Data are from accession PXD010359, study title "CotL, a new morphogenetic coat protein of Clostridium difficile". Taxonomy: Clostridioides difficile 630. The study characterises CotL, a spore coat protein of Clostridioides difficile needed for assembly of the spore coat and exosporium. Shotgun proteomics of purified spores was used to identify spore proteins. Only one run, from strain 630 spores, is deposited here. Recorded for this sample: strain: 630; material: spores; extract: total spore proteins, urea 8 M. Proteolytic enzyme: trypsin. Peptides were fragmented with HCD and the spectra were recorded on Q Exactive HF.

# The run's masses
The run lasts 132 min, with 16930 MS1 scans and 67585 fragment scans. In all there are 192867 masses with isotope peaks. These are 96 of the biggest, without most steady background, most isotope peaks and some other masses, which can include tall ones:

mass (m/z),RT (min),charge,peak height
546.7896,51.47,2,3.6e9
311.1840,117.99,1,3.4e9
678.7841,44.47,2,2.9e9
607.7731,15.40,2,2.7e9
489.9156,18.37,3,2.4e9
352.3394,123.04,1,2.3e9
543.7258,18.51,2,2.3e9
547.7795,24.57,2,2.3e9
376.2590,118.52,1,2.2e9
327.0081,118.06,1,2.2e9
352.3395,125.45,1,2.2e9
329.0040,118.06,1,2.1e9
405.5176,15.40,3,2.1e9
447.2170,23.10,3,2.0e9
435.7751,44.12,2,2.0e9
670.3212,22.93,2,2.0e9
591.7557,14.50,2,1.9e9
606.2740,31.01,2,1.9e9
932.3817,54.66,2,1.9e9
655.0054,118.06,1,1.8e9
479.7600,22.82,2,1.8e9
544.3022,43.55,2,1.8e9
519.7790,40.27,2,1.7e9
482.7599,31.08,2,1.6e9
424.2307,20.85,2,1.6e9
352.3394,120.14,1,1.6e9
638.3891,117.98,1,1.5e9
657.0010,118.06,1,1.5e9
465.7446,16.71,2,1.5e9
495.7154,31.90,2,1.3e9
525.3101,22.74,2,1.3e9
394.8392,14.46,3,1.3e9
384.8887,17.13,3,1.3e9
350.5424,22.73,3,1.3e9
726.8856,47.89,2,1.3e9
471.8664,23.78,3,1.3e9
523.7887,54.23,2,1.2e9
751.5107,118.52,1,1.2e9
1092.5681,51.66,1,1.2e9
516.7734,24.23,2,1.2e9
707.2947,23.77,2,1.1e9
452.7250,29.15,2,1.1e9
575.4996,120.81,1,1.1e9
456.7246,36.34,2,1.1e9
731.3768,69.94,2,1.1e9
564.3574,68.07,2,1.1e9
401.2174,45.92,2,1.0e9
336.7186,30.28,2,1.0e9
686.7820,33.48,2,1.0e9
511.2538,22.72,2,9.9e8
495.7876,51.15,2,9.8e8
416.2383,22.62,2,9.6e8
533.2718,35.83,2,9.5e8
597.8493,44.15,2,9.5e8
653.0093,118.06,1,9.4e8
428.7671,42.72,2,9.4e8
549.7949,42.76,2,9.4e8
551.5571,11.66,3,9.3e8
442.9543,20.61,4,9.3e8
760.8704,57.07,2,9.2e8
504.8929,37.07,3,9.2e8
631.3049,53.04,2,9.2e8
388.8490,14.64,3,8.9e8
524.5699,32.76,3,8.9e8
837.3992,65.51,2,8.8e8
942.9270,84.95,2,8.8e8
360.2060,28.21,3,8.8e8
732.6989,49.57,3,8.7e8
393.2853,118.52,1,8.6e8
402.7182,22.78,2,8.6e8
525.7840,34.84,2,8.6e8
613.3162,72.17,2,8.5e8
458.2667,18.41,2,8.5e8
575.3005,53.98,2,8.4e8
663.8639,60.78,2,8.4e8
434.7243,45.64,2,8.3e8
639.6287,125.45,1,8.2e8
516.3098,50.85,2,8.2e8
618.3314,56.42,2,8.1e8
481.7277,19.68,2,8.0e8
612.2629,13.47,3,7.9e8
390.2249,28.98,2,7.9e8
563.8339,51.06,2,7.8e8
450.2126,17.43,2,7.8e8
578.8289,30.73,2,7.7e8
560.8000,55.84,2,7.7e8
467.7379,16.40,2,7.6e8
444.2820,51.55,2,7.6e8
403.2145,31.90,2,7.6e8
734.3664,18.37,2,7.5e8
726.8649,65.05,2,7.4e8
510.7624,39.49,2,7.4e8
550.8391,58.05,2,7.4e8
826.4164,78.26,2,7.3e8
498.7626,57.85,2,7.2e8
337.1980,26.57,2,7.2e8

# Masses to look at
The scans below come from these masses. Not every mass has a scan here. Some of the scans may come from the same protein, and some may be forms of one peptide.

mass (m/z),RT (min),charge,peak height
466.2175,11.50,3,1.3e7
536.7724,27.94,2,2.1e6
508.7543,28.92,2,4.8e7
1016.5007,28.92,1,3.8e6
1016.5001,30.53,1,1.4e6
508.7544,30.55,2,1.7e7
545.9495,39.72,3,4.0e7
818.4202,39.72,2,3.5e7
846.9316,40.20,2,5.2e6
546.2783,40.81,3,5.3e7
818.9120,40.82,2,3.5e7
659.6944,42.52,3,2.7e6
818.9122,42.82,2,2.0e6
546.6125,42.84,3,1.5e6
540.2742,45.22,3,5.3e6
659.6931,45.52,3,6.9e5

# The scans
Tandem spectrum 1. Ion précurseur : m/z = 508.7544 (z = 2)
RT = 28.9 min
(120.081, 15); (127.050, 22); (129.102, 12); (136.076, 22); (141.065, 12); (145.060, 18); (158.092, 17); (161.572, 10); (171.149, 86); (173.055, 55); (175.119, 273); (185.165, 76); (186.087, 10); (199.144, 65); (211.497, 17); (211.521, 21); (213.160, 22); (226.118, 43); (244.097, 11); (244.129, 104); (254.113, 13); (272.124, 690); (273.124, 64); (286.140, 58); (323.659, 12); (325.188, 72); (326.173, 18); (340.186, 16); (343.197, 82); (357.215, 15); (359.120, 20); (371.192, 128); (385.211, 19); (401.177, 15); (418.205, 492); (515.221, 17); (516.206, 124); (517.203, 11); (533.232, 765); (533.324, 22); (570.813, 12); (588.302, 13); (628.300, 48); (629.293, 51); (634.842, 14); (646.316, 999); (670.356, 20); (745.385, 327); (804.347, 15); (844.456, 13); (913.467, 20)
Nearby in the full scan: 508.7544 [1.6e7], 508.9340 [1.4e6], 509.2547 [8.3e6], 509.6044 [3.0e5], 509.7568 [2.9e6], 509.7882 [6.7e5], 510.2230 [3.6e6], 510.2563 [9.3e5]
Putative peptide: GDVVIN(+0.98)GADR
P(correct): 99%
Competing matches: none
Source protein: Phage-related cell wall hydrolase (Endolysin) (CD630_18980, Q187L1)
Interpreted peaks:
  145.06 a2
  158.09 y1-17
  171.15 int VV-28
  173.06 b2
  175.12 y1
  185.17 int VI-28
  199.14 int VV
  213.16 int VI
  244.13 a3
  254.11 b3-18
  272.12 b3
  286.14 int IN(+0.98)G
  323.66 y6^2
  343.20 a4
  359.12 int N(+0.98)GAD
  371.19 b4
  385.21 int VIN(+0.98)G
  401.18 y4-17
  418.21 y4
  515.22 y5-18
  516.21 y5-17
  533.23 y5
  628.30 y6-18
  629.29 y6-17
  646.32 y6
  745.39 y7
  844.46 y8

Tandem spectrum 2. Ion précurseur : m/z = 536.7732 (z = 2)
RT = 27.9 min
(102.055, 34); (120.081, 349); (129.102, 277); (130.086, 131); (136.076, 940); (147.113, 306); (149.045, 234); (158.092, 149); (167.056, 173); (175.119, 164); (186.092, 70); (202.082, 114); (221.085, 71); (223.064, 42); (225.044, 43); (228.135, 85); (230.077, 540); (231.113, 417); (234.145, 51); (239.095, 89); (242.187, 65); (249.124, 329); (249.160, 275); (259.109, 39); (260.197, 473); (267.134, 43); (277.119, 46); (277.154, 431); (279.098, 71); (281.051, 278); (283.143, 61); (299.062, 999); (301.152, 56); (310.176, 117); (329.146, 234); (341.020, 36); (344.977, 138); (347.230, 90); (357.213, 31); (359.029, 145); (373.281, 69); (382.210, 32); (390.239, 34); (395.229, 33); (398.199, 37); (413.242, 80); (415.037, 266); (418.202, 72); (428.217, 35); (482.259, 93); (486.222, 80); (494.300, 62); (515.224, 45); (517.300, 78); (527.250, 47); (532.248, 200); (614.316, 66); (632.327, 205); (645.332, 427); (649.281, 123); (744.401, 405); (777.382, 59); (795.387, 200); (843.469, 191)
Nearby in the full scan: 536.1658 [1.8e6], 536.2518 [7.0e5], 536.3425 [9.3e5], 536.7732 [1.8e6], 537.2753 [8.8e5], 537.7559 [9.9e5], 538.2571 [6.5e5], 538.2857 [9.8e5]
Putative peptide: (+57.02)-GDVVINGADR
P(correct): 65%
Competing matches: GD(+57.02)VVINGADR - 5%
These differ only in where the modification sits.
Source protein: Phage-related cell wall hydrolase (Endolysin) (CD630_18980, Q187L1), if the peptide is right
Interpreted peaks for the leading candidate:
  158.09 y1-17
  175.12 y1
  202.08 a2
  230.08 b2
  301.15 a3
  329.15 b3
  418.20 y4
  428.22 b4
  515.22 y5-17
  532.25 y5
  645.33 y6
  744.40 y7
  843.47 y8

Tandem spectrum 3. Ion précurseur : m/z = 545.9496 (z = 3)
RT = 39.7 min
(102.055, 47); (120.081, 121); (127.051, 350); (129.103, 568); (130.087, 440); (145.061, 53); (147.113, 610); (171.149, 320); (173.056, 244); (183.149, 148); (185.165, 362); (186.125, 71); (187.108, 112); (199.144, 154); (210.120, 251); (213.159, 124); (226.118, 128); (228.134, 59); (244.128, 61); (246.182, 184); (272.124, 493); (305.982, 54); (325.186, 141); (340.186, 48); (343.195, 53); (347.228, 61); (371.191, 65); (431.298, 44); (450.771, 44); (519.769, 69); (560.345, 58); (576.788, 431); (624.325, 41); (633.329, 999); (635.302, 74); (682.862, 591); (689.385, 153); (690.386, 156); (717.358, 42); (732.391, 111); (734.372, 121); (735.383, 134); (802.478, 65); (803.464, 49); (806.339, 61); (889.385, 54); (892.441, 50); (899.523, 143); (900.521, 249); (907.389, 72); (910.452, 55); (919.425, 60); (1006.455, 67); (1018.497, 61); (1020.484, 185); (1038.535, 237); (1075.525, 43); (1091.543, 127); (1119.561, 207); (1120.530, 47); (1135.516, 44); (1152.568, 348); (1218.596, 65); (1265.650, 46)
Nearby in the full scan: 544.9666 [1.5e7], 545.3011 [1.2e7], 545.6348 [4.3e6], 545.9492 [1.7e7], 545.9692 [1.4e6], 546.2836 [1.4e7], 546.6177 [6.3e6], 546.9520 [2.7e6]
Relative to scan 1, the neutral mass is about 619.33 Da heavier. The peaks in common include that scan's b2, b3 and b4. Moved by the same mass, divided by the ion's charge: that scan's y5 to 1152.57 (y10 here), y6 to 1265.65 (y11 here), y6^2 to 633.33 (y11^2 here).
Putative peptide: GDVVINGADRYETVK
P(correct): 99%
Competing matches: none
Source protein: Phage-related cell wall hydrolase (Endolysin) (CD630_18980, Q187L1)
Interpreted peaks:
  102.06 immonium E
  129.10 y1-18
  130.09 y1-17
  145.06 a2
  147.11 y1
  171.15 int VV-28
  173.06 b2
  185.17 int VI-28
  199.14 int VV
  213.16 int VI
  228.13 int IN
  244.13 a3
  246.18 y2
  272.12 b3
  343.20 a4
  347.23 y3
  371.19 b4
  519.77 y9^2
  576.79 y10^2
  624.33 y11-18^2
  633.33 y11^2
  682.86 y12^2
  732.39 y13^2
  1038.54 y9
  1152.57 y10
  1265.65 y11
Likely interfering peptide: TKEEFVPLEEGKVK [z=3] - y4 431.30, y5 560.35, b5 635.30, y6 689.39, b6 734.37, y8 899.52

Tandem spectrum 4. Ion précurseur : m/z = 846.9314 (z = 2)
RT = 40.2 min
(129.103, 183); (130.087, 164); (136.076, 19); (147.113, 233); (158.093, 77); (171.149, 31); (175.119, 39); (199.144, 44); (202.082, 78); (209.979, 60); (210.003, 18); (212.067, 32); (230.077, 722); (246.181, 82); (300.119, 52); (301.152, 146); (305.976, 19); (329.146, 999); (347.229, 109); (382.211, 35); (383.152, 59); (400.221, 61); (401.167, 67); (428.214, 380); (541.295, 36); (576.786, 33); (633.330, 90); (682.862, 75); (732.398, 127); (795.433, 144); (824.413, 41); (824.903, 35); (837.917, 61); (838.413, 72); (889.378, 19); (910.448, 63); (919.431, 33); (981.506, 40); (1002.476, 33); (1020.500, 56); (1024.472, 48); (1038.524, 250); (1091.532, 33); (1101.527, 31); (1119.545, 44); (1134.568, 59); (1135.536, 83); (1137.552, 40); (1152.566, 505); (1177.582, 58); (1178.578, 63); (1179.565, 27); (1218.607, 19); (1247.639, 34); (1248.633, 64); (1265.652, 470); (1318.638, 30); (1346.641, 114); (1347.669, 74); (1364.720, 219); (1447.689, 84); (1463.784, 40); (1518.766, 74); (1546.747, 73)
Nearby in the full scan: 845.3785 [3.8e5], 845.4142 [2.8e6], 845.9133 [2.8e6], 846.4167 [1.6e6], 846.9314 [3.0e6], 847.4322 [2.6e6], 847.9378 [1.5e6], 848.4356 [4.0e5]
Against scan 3, this peptide measures about 57.02 Da heavier. Recurring here: scan 3's y3, y9, y10, y10^2, y11, y11^2, y12^2 and y13^2. Shifted by that mass: that scan's b2 to 230.08, b3 to 329.15, b4 to 428.21.
Putative peptide: (+57.02)-GDVVINGADRYETVK
P(correct): 70%
Competing matches: none
Source protein: Phage-related cell wall hydrolase (Endolysin) (CD630_18980, Q187L1), if the peptide is right
Interpreted peaks:
  129.10 y1-18
  130.09 y1-17
  136.08 immonium Y
  147.11 y1
  171.15 int VV-28
  199.14 int VV
  202.08 a2
  212.07 b2-18
  230.08 b2
  246.18 y2
  301.15 a3
  329.15 b3
  347.23 y3
  400.22 a4
  428.21 b4
  541.30 b5
  576.79 y10^2
  633.33 y11^2
  682.86 y12^2
  732.40 y13^2
  795.43 y6
  838.41 precursor-17^2
  981.51 y8
  1038.52 y9
  1135.54 y10-17
  1152.57 y10
  1247.64 y11-18
  1248.63 y11-17
  1265.65 y11
  1318.64 a12
  1346.64 b12
  1364.72 y12
  1447.69 b13
  1463.78 y13
  1518.77 a14
  1546.75 b14

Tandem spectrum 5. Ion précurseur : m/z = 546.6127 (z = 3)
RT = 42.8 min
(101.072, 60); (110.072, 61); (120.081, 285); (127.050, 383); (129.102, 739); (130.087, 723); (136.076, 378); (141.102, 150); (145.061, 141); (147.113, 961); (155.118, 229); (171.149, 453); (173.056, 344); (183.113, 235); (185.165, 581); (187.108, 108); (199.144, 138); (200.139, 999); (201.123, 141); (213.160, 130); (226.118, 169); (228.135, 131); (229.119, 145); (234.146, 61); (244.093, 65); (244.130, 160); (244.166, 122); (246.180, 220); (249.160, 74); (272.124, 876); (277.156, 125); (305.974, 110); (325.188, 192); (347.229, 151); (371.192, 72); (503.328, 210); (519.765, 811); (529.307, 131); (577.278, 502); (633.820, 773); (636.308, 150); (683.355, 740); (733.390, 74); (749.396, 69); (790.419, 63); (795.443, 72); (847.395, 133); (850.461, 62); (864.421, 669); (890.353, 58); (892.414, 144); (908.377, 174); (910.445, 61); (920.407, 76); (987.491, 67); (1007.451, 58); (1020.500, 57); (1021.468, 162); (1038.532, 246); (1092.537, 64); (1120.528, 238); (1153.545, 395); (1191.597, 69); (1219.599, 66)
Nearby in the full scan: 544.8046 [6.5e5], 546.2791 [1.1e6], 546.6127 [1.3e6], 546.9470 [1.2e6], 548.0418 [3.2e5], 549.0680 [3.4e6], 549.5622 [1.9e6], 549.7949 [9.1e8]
Putative peptide: GDVVIN(+0.98)GADRYETVK at M+1
P(correct): 90%
Competing matches: none
Source protein: Phage-related cell wall hydrolase (Endolysin) (CD630_18980, Q187L1)
Interpreted peaks:
  129.10 y1-18
  130.09 y1-17
  136.08 immonium Y
  145.06 a2
  147.11 y1
  171.15 int VV-28
  173.06 b2
  183.11 int TV-18
  185.17 int VI-28
  199.14 int VV
  201.12 int TV
  213.16 int VI
  229.12 int IN(+0.98)
  244.09 int N(+0.98)GA
  244.13 a3
  246.18 y2
  272.12 b3
  347.23 y3
  371.19 b4
  519.77 y9^2
  577.28 y10^2
  633.82 y11^2
  683.36 y12^2
  795.44 y6
  1038.53 y9
  1153.55 y10

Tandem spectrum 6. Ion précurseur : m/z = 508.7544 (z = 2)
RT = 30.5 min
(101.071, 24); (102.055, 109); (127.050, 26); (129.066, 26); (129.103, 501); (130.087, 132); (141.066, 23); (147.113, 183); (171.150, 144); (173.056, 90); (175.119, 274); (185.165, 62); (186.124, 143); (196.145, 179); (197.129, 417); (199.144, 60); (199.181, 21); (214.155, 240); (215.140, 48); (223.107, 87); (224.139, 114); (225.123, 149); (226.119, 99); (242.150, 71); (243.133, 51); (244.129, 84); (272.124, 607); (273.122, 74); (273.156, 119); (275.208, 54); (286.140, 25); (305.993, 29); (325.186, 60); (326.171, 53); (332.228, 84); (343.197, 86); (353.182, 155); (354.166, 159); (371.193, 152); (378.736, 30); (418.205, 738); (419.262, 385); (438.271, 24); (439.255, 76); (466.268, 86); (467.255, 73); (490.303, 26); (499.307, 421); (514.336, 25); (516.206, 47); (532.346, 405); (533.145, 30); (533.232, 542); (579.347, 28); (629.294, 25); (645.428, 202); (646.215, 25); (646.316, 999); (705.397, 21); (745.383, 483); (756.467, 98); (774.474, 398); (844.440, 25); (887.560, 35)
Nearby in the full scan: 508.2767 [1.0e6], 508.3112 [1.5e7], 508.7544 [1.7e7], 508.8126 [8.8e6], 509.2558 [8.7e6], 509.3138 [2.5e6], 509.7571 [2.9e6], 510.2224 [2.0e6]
The same precursor as scan 1, but 2 min later. Recurring here: scan 1's b2, b3, b4, y1, y4, y5, y6 and y7.
Putative peptide: GDVVIN(+0.98)GADR
P(correct): 99%
Competing matches: none
Source protein: Phage-related cell wall hydrolase (Endolysin) (CD630_18980, Q187L1)
Interpreted peaks:
  101.07 int GA-28
  129.07 int GA
  171.15 int VV-28
  173.06 b2
  175.12 y1
  199.14 int VV
  244.13 a3
  272.12 b3
  273.12 y2-17
  286.14 int IN(+0.98)G
  343.20 a4
  353.18 b4-18
  371.19 b4
  418.21 y4
  466.27 b5-18
  516.21 y5-17
  533.23 y5
  629.29 y6-17
  646.32 y6
  745.38 y7

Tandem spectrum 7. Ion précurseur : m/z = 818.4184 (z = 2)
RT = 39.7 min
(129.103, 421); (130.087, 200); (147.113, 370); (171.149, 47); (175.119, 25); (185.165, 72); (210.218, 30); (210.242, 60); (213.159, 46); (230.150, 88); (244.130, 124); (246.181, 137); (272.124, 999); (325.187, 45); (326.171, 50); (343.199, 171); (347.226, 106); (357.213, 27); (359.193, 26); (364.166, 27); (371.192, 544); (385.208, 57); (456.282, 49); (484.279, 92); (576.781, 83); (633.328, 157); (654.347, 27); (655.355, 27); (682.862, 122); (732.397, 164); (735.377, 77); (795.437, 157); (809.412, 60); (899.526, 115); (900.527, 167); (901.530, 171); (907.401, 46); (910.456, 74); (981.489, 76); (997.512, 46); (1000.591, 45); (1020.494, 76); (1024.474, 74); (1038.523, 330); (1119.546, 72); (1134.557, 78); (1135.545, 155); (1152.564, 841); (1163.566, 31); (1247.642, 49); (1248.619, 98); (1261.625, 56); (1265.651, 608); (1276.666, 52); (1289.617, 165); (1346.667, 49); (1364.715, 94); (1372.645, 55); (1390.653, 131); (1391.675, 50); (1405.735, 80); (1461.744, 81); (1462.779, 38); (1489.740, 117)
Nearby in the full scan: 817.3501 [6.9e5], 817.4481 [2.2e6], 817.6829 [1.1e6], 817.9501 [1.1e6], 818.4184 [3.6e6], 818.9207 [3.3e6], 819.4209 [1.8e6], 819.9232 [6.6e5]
The same neutral mass as scan 3, at another charge and at about the same time. The peaks in common include that scan's y3, y9, y10, y10^2, y11, y11^2, y12^2 and y13^2.
Putative peptide: GDVVINGADRYETVK
P(correct): 99%
Competing matches: none
Source protein: Phage-related cell wall hydrolase (Endolysin) (CD630_18980, Q187L1)
Interpreted peaks:
  129.10 y1-18
  130.09 y1-17
  147.11 y1
  185.17 int VI-28
  213.16 int VI
  244.13 a3
  246.18 y2
  272.12 b3
  343.20 a4
  347.23 y3
  371.19 b4
  456.28 a5
  484.28 b5
  576.78 y10^2
  633.33 y11^2
  682.86 y12^2
  732.40 y13^2
  795.44 y6
  809.41 precursor-18^2
  910.46 y7
  981.49 y8
  997.51 b10
  1038.52 y9
  1134.56 y10-18
  1135.55 y10-17
  1152.56 y10
  1247.64 y11-18
  1248.62 y11-17
  1261.63 a12
  1265.65 y11
  1289.62 b12
  1364.72 y12
  1372.65 b13-18
  1390.65 b13
  1489.74 b14

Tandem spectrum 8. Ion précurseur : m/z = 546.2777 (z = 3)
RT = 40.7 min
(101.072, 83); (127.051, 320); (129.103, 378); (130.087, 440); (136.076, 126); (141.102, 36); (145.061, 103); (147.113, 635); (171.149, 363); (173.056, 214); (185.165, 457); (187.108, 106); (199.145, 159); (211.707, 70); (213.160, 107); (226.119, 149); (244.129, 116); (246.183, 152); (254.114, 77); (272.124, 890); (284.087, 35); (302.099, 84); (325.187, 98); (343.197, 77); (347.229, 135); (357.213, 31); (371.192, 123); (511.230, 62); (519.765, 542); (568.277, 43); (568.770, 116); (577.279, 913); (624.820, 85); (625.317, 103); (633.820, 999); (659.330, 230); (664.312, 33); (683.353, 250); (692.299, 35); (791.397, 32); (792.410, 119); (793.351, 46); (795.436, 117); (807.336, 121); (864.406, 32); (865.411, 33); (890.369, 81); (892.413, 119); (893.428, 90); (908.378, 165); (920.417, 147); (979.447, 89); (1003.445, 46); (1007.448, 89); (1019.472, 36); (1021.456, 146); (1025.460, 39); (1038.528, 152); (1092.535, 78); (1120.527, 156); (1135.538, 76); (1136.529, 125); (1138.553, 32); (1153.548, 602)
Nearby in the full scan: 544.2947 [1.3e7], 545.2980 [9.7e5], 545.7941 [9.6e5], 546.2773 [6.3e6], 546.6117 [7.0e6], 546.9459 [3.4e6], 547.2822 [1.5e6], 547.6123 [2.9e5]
Against scan 3, the neutral mass is about 0.98 Da heavier. Recurring here: that scan's b2, b3, b4, y1, y2, y3, y9 and y9^2. Shifted by that mass, divided by the ion's charge: scan 3's y10 to 1153.55, y10^2 to 577.28, y11^2 to 633.82, y12^2 to 683.35.
Putative peptide: GDVVIN(+0.98)GADRYETVK
P(correct): 99%
Competing matches: none
Source protein: Phage-related cell wall hydrolase (Endolysin) (CD630_18980, Q187L1)
Interpreted peaks:
  129.10 y1-18
  130.09 y1-17
  136.08 immonium Y
  145.06 a2
  147.11 y1
  171.15 int VV-28
  173.06 b2
  185.17 int VI-28
  199.15 int VV
  213.16 int VI
  244.13 a3
  246.18 y2
  254.11 b3-18
  272.12 b3
  343.20 a4
  347.23 y3
  371.19 b4
  519.77 y9^2
  568.28 y10-18^2
  568.77 y10-17^2
  577.28 y10^2
  624.82 y11-18^2
  625.32 y11-18^2 iso1
  633.82 y11^2
  683.35 y12^2
  795.44 y6
  1038.53 y9
  1135.54 y10-18
  1136.53 y10-17
  1153.55 y10

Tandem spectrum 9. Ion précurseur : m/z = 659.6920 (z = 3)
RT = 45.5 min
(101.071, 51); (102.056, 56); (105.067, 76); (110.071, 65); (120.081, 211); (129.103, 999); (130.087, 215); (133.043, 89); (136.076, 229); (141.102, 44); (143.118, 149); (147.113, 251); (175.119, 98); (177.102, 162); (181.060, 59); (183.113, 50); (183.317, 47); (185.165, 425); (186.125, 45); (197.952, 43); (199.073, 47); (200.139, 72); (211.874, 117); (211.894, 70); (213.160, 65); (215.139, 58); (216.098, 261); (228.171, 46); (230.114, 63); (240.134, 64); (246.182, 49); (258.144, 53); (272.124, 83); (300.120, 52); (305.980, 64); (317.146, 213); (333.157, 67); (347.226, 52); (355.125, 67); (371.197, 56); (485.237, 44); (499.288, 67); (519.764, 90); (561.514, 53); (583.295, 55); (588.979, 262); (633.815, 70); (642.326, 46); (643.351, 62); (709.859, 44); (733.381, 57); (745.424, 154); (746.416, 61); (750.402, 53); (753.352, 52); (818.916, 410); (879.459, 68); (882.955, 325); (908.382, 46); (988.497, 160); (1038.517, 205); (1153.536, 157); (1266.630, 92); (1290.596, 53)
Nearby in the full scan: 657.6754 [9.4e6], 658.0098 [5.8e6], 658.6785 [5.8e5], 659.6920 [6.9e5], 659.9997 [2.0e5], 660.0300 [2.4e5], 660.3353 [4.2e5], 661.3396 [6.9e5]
Relative to scan 8, the neutral mass is about 340.24 Da heavier. The peaks in common include that scan's y1, y2, y3, y9, y9^2, y10 and y11^2.
Putative peptide: LVKGDVVIN(+0.98)GADRYETVK
P(correct): 90%
Competing matches: none
Source protein: Phage-related cell wall hydrolase (Endolysin) (CD630_18980, Q187L1)
Interpreted peaks:
  102.06 immonium E
  129.10 y1-18
  130.09 y1-17
  136.08 immonium Y
  147.11 y1
  185.17 a2
  213.16 b2
  228.17 y2-18
  246.18 y2
  272.12 int GDV
  347.23 y3
  519.76 y9^2
  633.82 y11^2
  818.92 y15^2
  882.96 y16^2
  1038.52 y9
  1153.54 y10
  1266.63 y11

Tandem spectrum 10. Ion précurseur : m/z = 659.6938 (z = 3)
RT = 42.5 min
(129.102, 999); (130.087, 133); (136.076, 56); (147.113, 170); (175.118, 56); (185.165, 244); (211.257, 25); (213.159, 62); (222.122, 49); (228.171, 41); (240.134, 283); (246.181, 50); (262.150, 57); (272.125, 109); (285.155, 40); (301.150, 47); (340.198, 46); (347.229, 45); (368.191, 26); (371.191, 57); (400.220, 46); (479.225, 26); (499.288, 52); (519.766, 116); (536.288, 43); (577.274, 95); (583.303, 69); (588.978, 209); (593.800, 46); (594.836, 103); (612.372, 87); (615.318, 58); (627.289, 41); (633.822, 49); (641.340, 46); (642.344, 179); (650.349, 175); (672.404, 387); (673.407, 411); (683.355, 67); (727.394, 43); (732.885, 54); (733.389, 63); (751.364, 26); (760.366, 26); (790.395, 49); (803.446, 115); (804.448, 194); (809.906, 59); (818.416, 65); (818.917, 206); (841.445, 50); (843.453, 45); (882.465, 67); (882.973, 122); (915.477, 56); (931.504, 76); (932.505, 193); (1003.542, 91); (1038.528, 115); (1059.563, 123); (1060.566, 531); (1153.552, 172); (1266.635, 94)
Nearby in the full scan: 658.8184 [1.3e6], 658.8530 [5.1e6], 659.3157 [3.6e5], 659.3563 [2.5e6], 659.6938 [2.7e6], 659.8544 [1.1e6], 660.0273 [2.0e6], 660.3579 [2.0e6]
Same precursor as scan 9, but 3 min earlier. The peaks in common include scan 9's y3, y9, y9^2, y10, y11, y11^2, y15^2 and y16^2.
Putative peptide: LVKGDVVIN(+0.98)GADRYETVK
P(correct): 99%
Competing matches: none
Source protein: Phage-related cell wall hydrolase (Endolysin) (CD630_18980, Q187L1)
Interpreted peaks:
  129.10 y1-18
  130.09 y1-17
  136.08 immonium Y
  147.11 y1
  185.17 a2
  213.16 b2
  228.17 y2-18
  246.18 y2
  272.13 int GDV
  301.15 int KGD
  347.23 y3
  371.19 int GDVV
  400.22 int VKGD
  519.77 y9^2
  577.27 y10^2
  583.30 b12-17^2
  588.98 y16^3
  612.37 b6
  633.82 y11^2
  683.36 y12^2
  732.89 y13^2
  733.39 y13^2 iso1
  790.40 y14^2
  809.91 y15-18^2
  818.92 y15^2
  882.97 y16^2
  932.51 y17^2
  1038.53 y9
  1153.55 y10
  1266.64 y11

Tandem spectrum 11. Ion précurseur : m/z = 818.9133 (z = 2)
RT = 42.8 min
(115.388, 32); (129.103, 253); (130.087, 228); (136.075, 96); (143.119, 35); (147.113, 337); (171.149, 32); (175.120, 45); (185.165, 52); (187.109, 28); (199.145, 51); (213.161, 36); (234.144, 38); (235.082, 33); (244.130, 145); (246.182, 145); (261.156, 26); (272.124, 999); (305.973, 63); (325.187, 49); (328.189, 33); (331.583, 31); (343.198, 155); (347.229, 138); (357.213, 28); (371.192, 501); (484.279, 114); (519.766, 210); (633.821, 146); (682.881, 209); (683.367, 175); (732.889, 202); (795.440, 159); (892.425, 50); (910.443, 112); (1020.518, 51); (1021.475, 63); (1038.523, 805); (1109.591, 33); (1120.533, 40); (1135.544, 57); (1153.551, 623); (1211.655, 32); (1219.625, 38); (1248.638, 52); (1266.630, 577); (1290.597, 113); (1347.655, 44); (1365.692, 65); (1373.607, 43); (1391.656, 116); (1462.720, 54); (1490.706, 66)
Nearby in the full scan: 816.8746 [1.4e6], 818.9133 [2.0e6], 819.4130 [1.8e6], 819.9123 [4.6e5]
The same neutral mass as scan 8, in a different charge state, but 2 min later. Shared peaks include scan 8's y1, y2, y3, y6, y9, y9^2, y10 and y11^2.
Putative peptide: GDVVIN(+0.98)GADRYETVK
P(correct): 99%
Competing matches: none
Source protein: Phage-related cell wall hydrolase (Endolysin) (CD630_18980, Q187L1)
Interpreted peaks:
  129.10 y1-18
  130.09 y1-17
  136.08 immonium Y
  147.11 y1
  171.15 int VV-28
  185.17 int VI-28
  199.15 int VV
  213.16 int VI
  244.13 a3
  246.18 y2
  272.12 b3
  328.19 int VIN(+0.98)
  343.20 a4
  347.23 y3
  371.19 b4
  484.28 b5
  519.77 y9^2
  633.82 y11^2
  732.89 y13^2
  795.44 y6
  1020.52 y9-18
  1038.52 y9
  1135.54 y10-18
  1153.55 y10
  1266.63 y11
  1290.60 b12
  1365.69 y12
  1391.66 b13
  1462.72 a14
  1490.71 b14

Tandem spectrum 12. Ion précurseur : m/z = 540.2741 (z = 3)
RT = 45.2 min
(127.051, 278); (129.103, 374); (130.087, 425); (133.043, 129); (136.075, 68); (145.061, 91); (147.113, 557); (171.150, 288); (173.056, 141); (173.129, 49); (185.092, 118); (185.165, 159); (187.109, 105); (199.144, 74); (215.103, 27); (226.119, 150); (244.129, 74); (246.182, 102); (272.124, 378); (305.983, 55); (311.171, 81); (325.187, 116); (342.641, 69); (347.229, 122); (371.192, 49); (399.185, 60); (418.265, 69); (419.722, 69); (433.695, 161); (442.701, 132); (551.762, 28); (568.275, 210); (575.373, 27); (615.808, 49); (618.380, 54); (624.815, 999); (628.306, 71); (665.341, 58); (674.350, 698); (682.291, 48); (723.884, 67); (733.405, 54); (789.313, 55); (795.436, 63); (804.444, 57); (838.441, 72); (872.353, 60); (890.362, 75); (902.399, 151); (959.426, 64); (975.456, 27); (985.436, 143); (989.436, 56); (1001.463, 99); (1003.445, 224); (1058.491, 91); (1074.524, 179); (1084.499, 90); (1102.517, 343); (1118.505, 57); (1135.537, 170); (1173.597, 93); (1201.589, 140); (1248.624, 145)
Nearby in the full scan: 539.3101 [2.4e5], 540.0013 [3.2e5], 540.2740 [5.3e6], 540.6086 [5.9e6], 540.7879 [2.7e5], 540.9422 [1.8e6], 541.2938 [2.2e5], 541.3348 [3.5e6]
Against scan 7, this peptide measures about 17.02 Da lighter. Shared peaks include that scan's b3, b4, y1, y2, y3 and y6. Shifted by that mass, divided by the ion's charge: that scan's y10 to 1135.54, y10^2 to 568.28, y11 to 1248.62, y11^2 to 624.82, y12^2 to 674.35.
Putative peptide: GDVVIN(-17.03)GADRYETVK
P(correct): 70%
Competing matches: none
Source protein: Phage-related cell wall hydrolase (Endolysin) (CD630_18980, Q187L1), if the peptide is right
Interpreted peaks:
  129.10 y1-18
  130.09 y1-17
  136.08 immonium Y
  145.06 a2
  147.11 y1
  171.15 int VV-28
  173.06 b2
  187.11 int DV-28
  199.14 int VV
  215.10 int DV
  244.13 a3
  246.18 y2
  272.12 b3
  347.23 y3
  371.19 b4
  568.28 y10^2
  615.81 y11-18^2
  624.82 y11^2
  665.34 y12-18^2
  674.35 y12^2
  723.88 y13^2
  795.44 y6
  1118.51 y10-17
  1135.54 y10
  1248.62 y11

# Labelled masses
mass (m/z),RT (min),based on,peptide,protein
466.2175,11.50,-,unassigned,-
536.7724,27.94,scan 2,(+57.02)-GDVVINGADR (uncertain),"Phage-related cell wall hydrolase (Endolysin) (Q187L1), if the peptide is right"
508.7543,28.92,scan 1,GDVVIN(+0.98)GADR,Phage-related cell wall hydrolase (Endolysin) (Q187L1)
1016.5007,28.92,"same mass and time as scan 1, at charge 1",GDVVIN(+0.98)GADR,Phage-related cell wall hydrolase (Endolysin) (Q187L1)
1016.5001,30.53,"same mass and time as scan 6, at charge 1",GDVVIN(+0.98)GADR,Phage-related cell wall hydrolase (Endolysin) (Q187L1)
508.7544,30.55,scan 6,GDVVIN(+0.98)GADR,Phage-related cell wall hydrolase (Endolysin) (Q187L1)
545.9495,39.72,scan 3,GDVVINGADRYETVK,Phage-related cell wall hydrolase (Endolysin) (Q187L1)
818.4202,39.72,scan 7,GDVVINGADRYETVK,Phage-related cell wall hydrolase (Endolysin) (Q187L1)
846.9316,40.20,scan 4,(+57.02)-GDVVINGADRYETVK (uncertain),"Phage-related cell wall hydrolase (Endolysin) (Q187L1), if the peptide is right"
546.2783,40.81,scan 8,GDVVIN(+0.98)GADRYETVK,Phage-related cell wall hydrolase (Endolysin) (Q187L1)
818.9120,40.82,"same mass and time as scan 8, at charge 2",GDVVIN(+0.98)GADRYETVK,Phage-related cell wall hydrolase (Endolysin) (Q187L1)
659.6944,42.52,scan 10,LVKGDVVIN(+0.98)GADRYETVK,Phage-related cell wall hydrolase (Endolysin) (Q187L1)
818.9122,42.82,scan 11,GDVVIN(+0.98)GADRYETVK,Phage-related cell wall hydrolase (Endolysin) (Q187L1)
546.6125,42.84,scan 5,GDVVIN(+0.98)GADRYETVK at M+1,Phage-related cell wall hydrolase (Endolysin) (Q187L1)
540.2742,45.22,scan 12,GDVVIN(-17.03)GADRYETVK (uncertain),"Phage-related cell wall hydrolase (Endolysin) (Q187L1), if the peptide is right"
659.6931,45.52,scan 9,LVKGDVVIN(+0.98)GADRYETVK,Phage-related cell wall hydrolase (Endolysin) (Q187L1)

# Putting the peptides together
- Scans 1, 3, 5, 6, 7, 8, 9, 10 and 11: 3 peptides of Phage-related cell wall hydrolase (Endolysin) (CD630_18980, Q187L1). These scans cover residues 236-253 of its 262 residues. Scans 2, 4 and 12 may belong here too.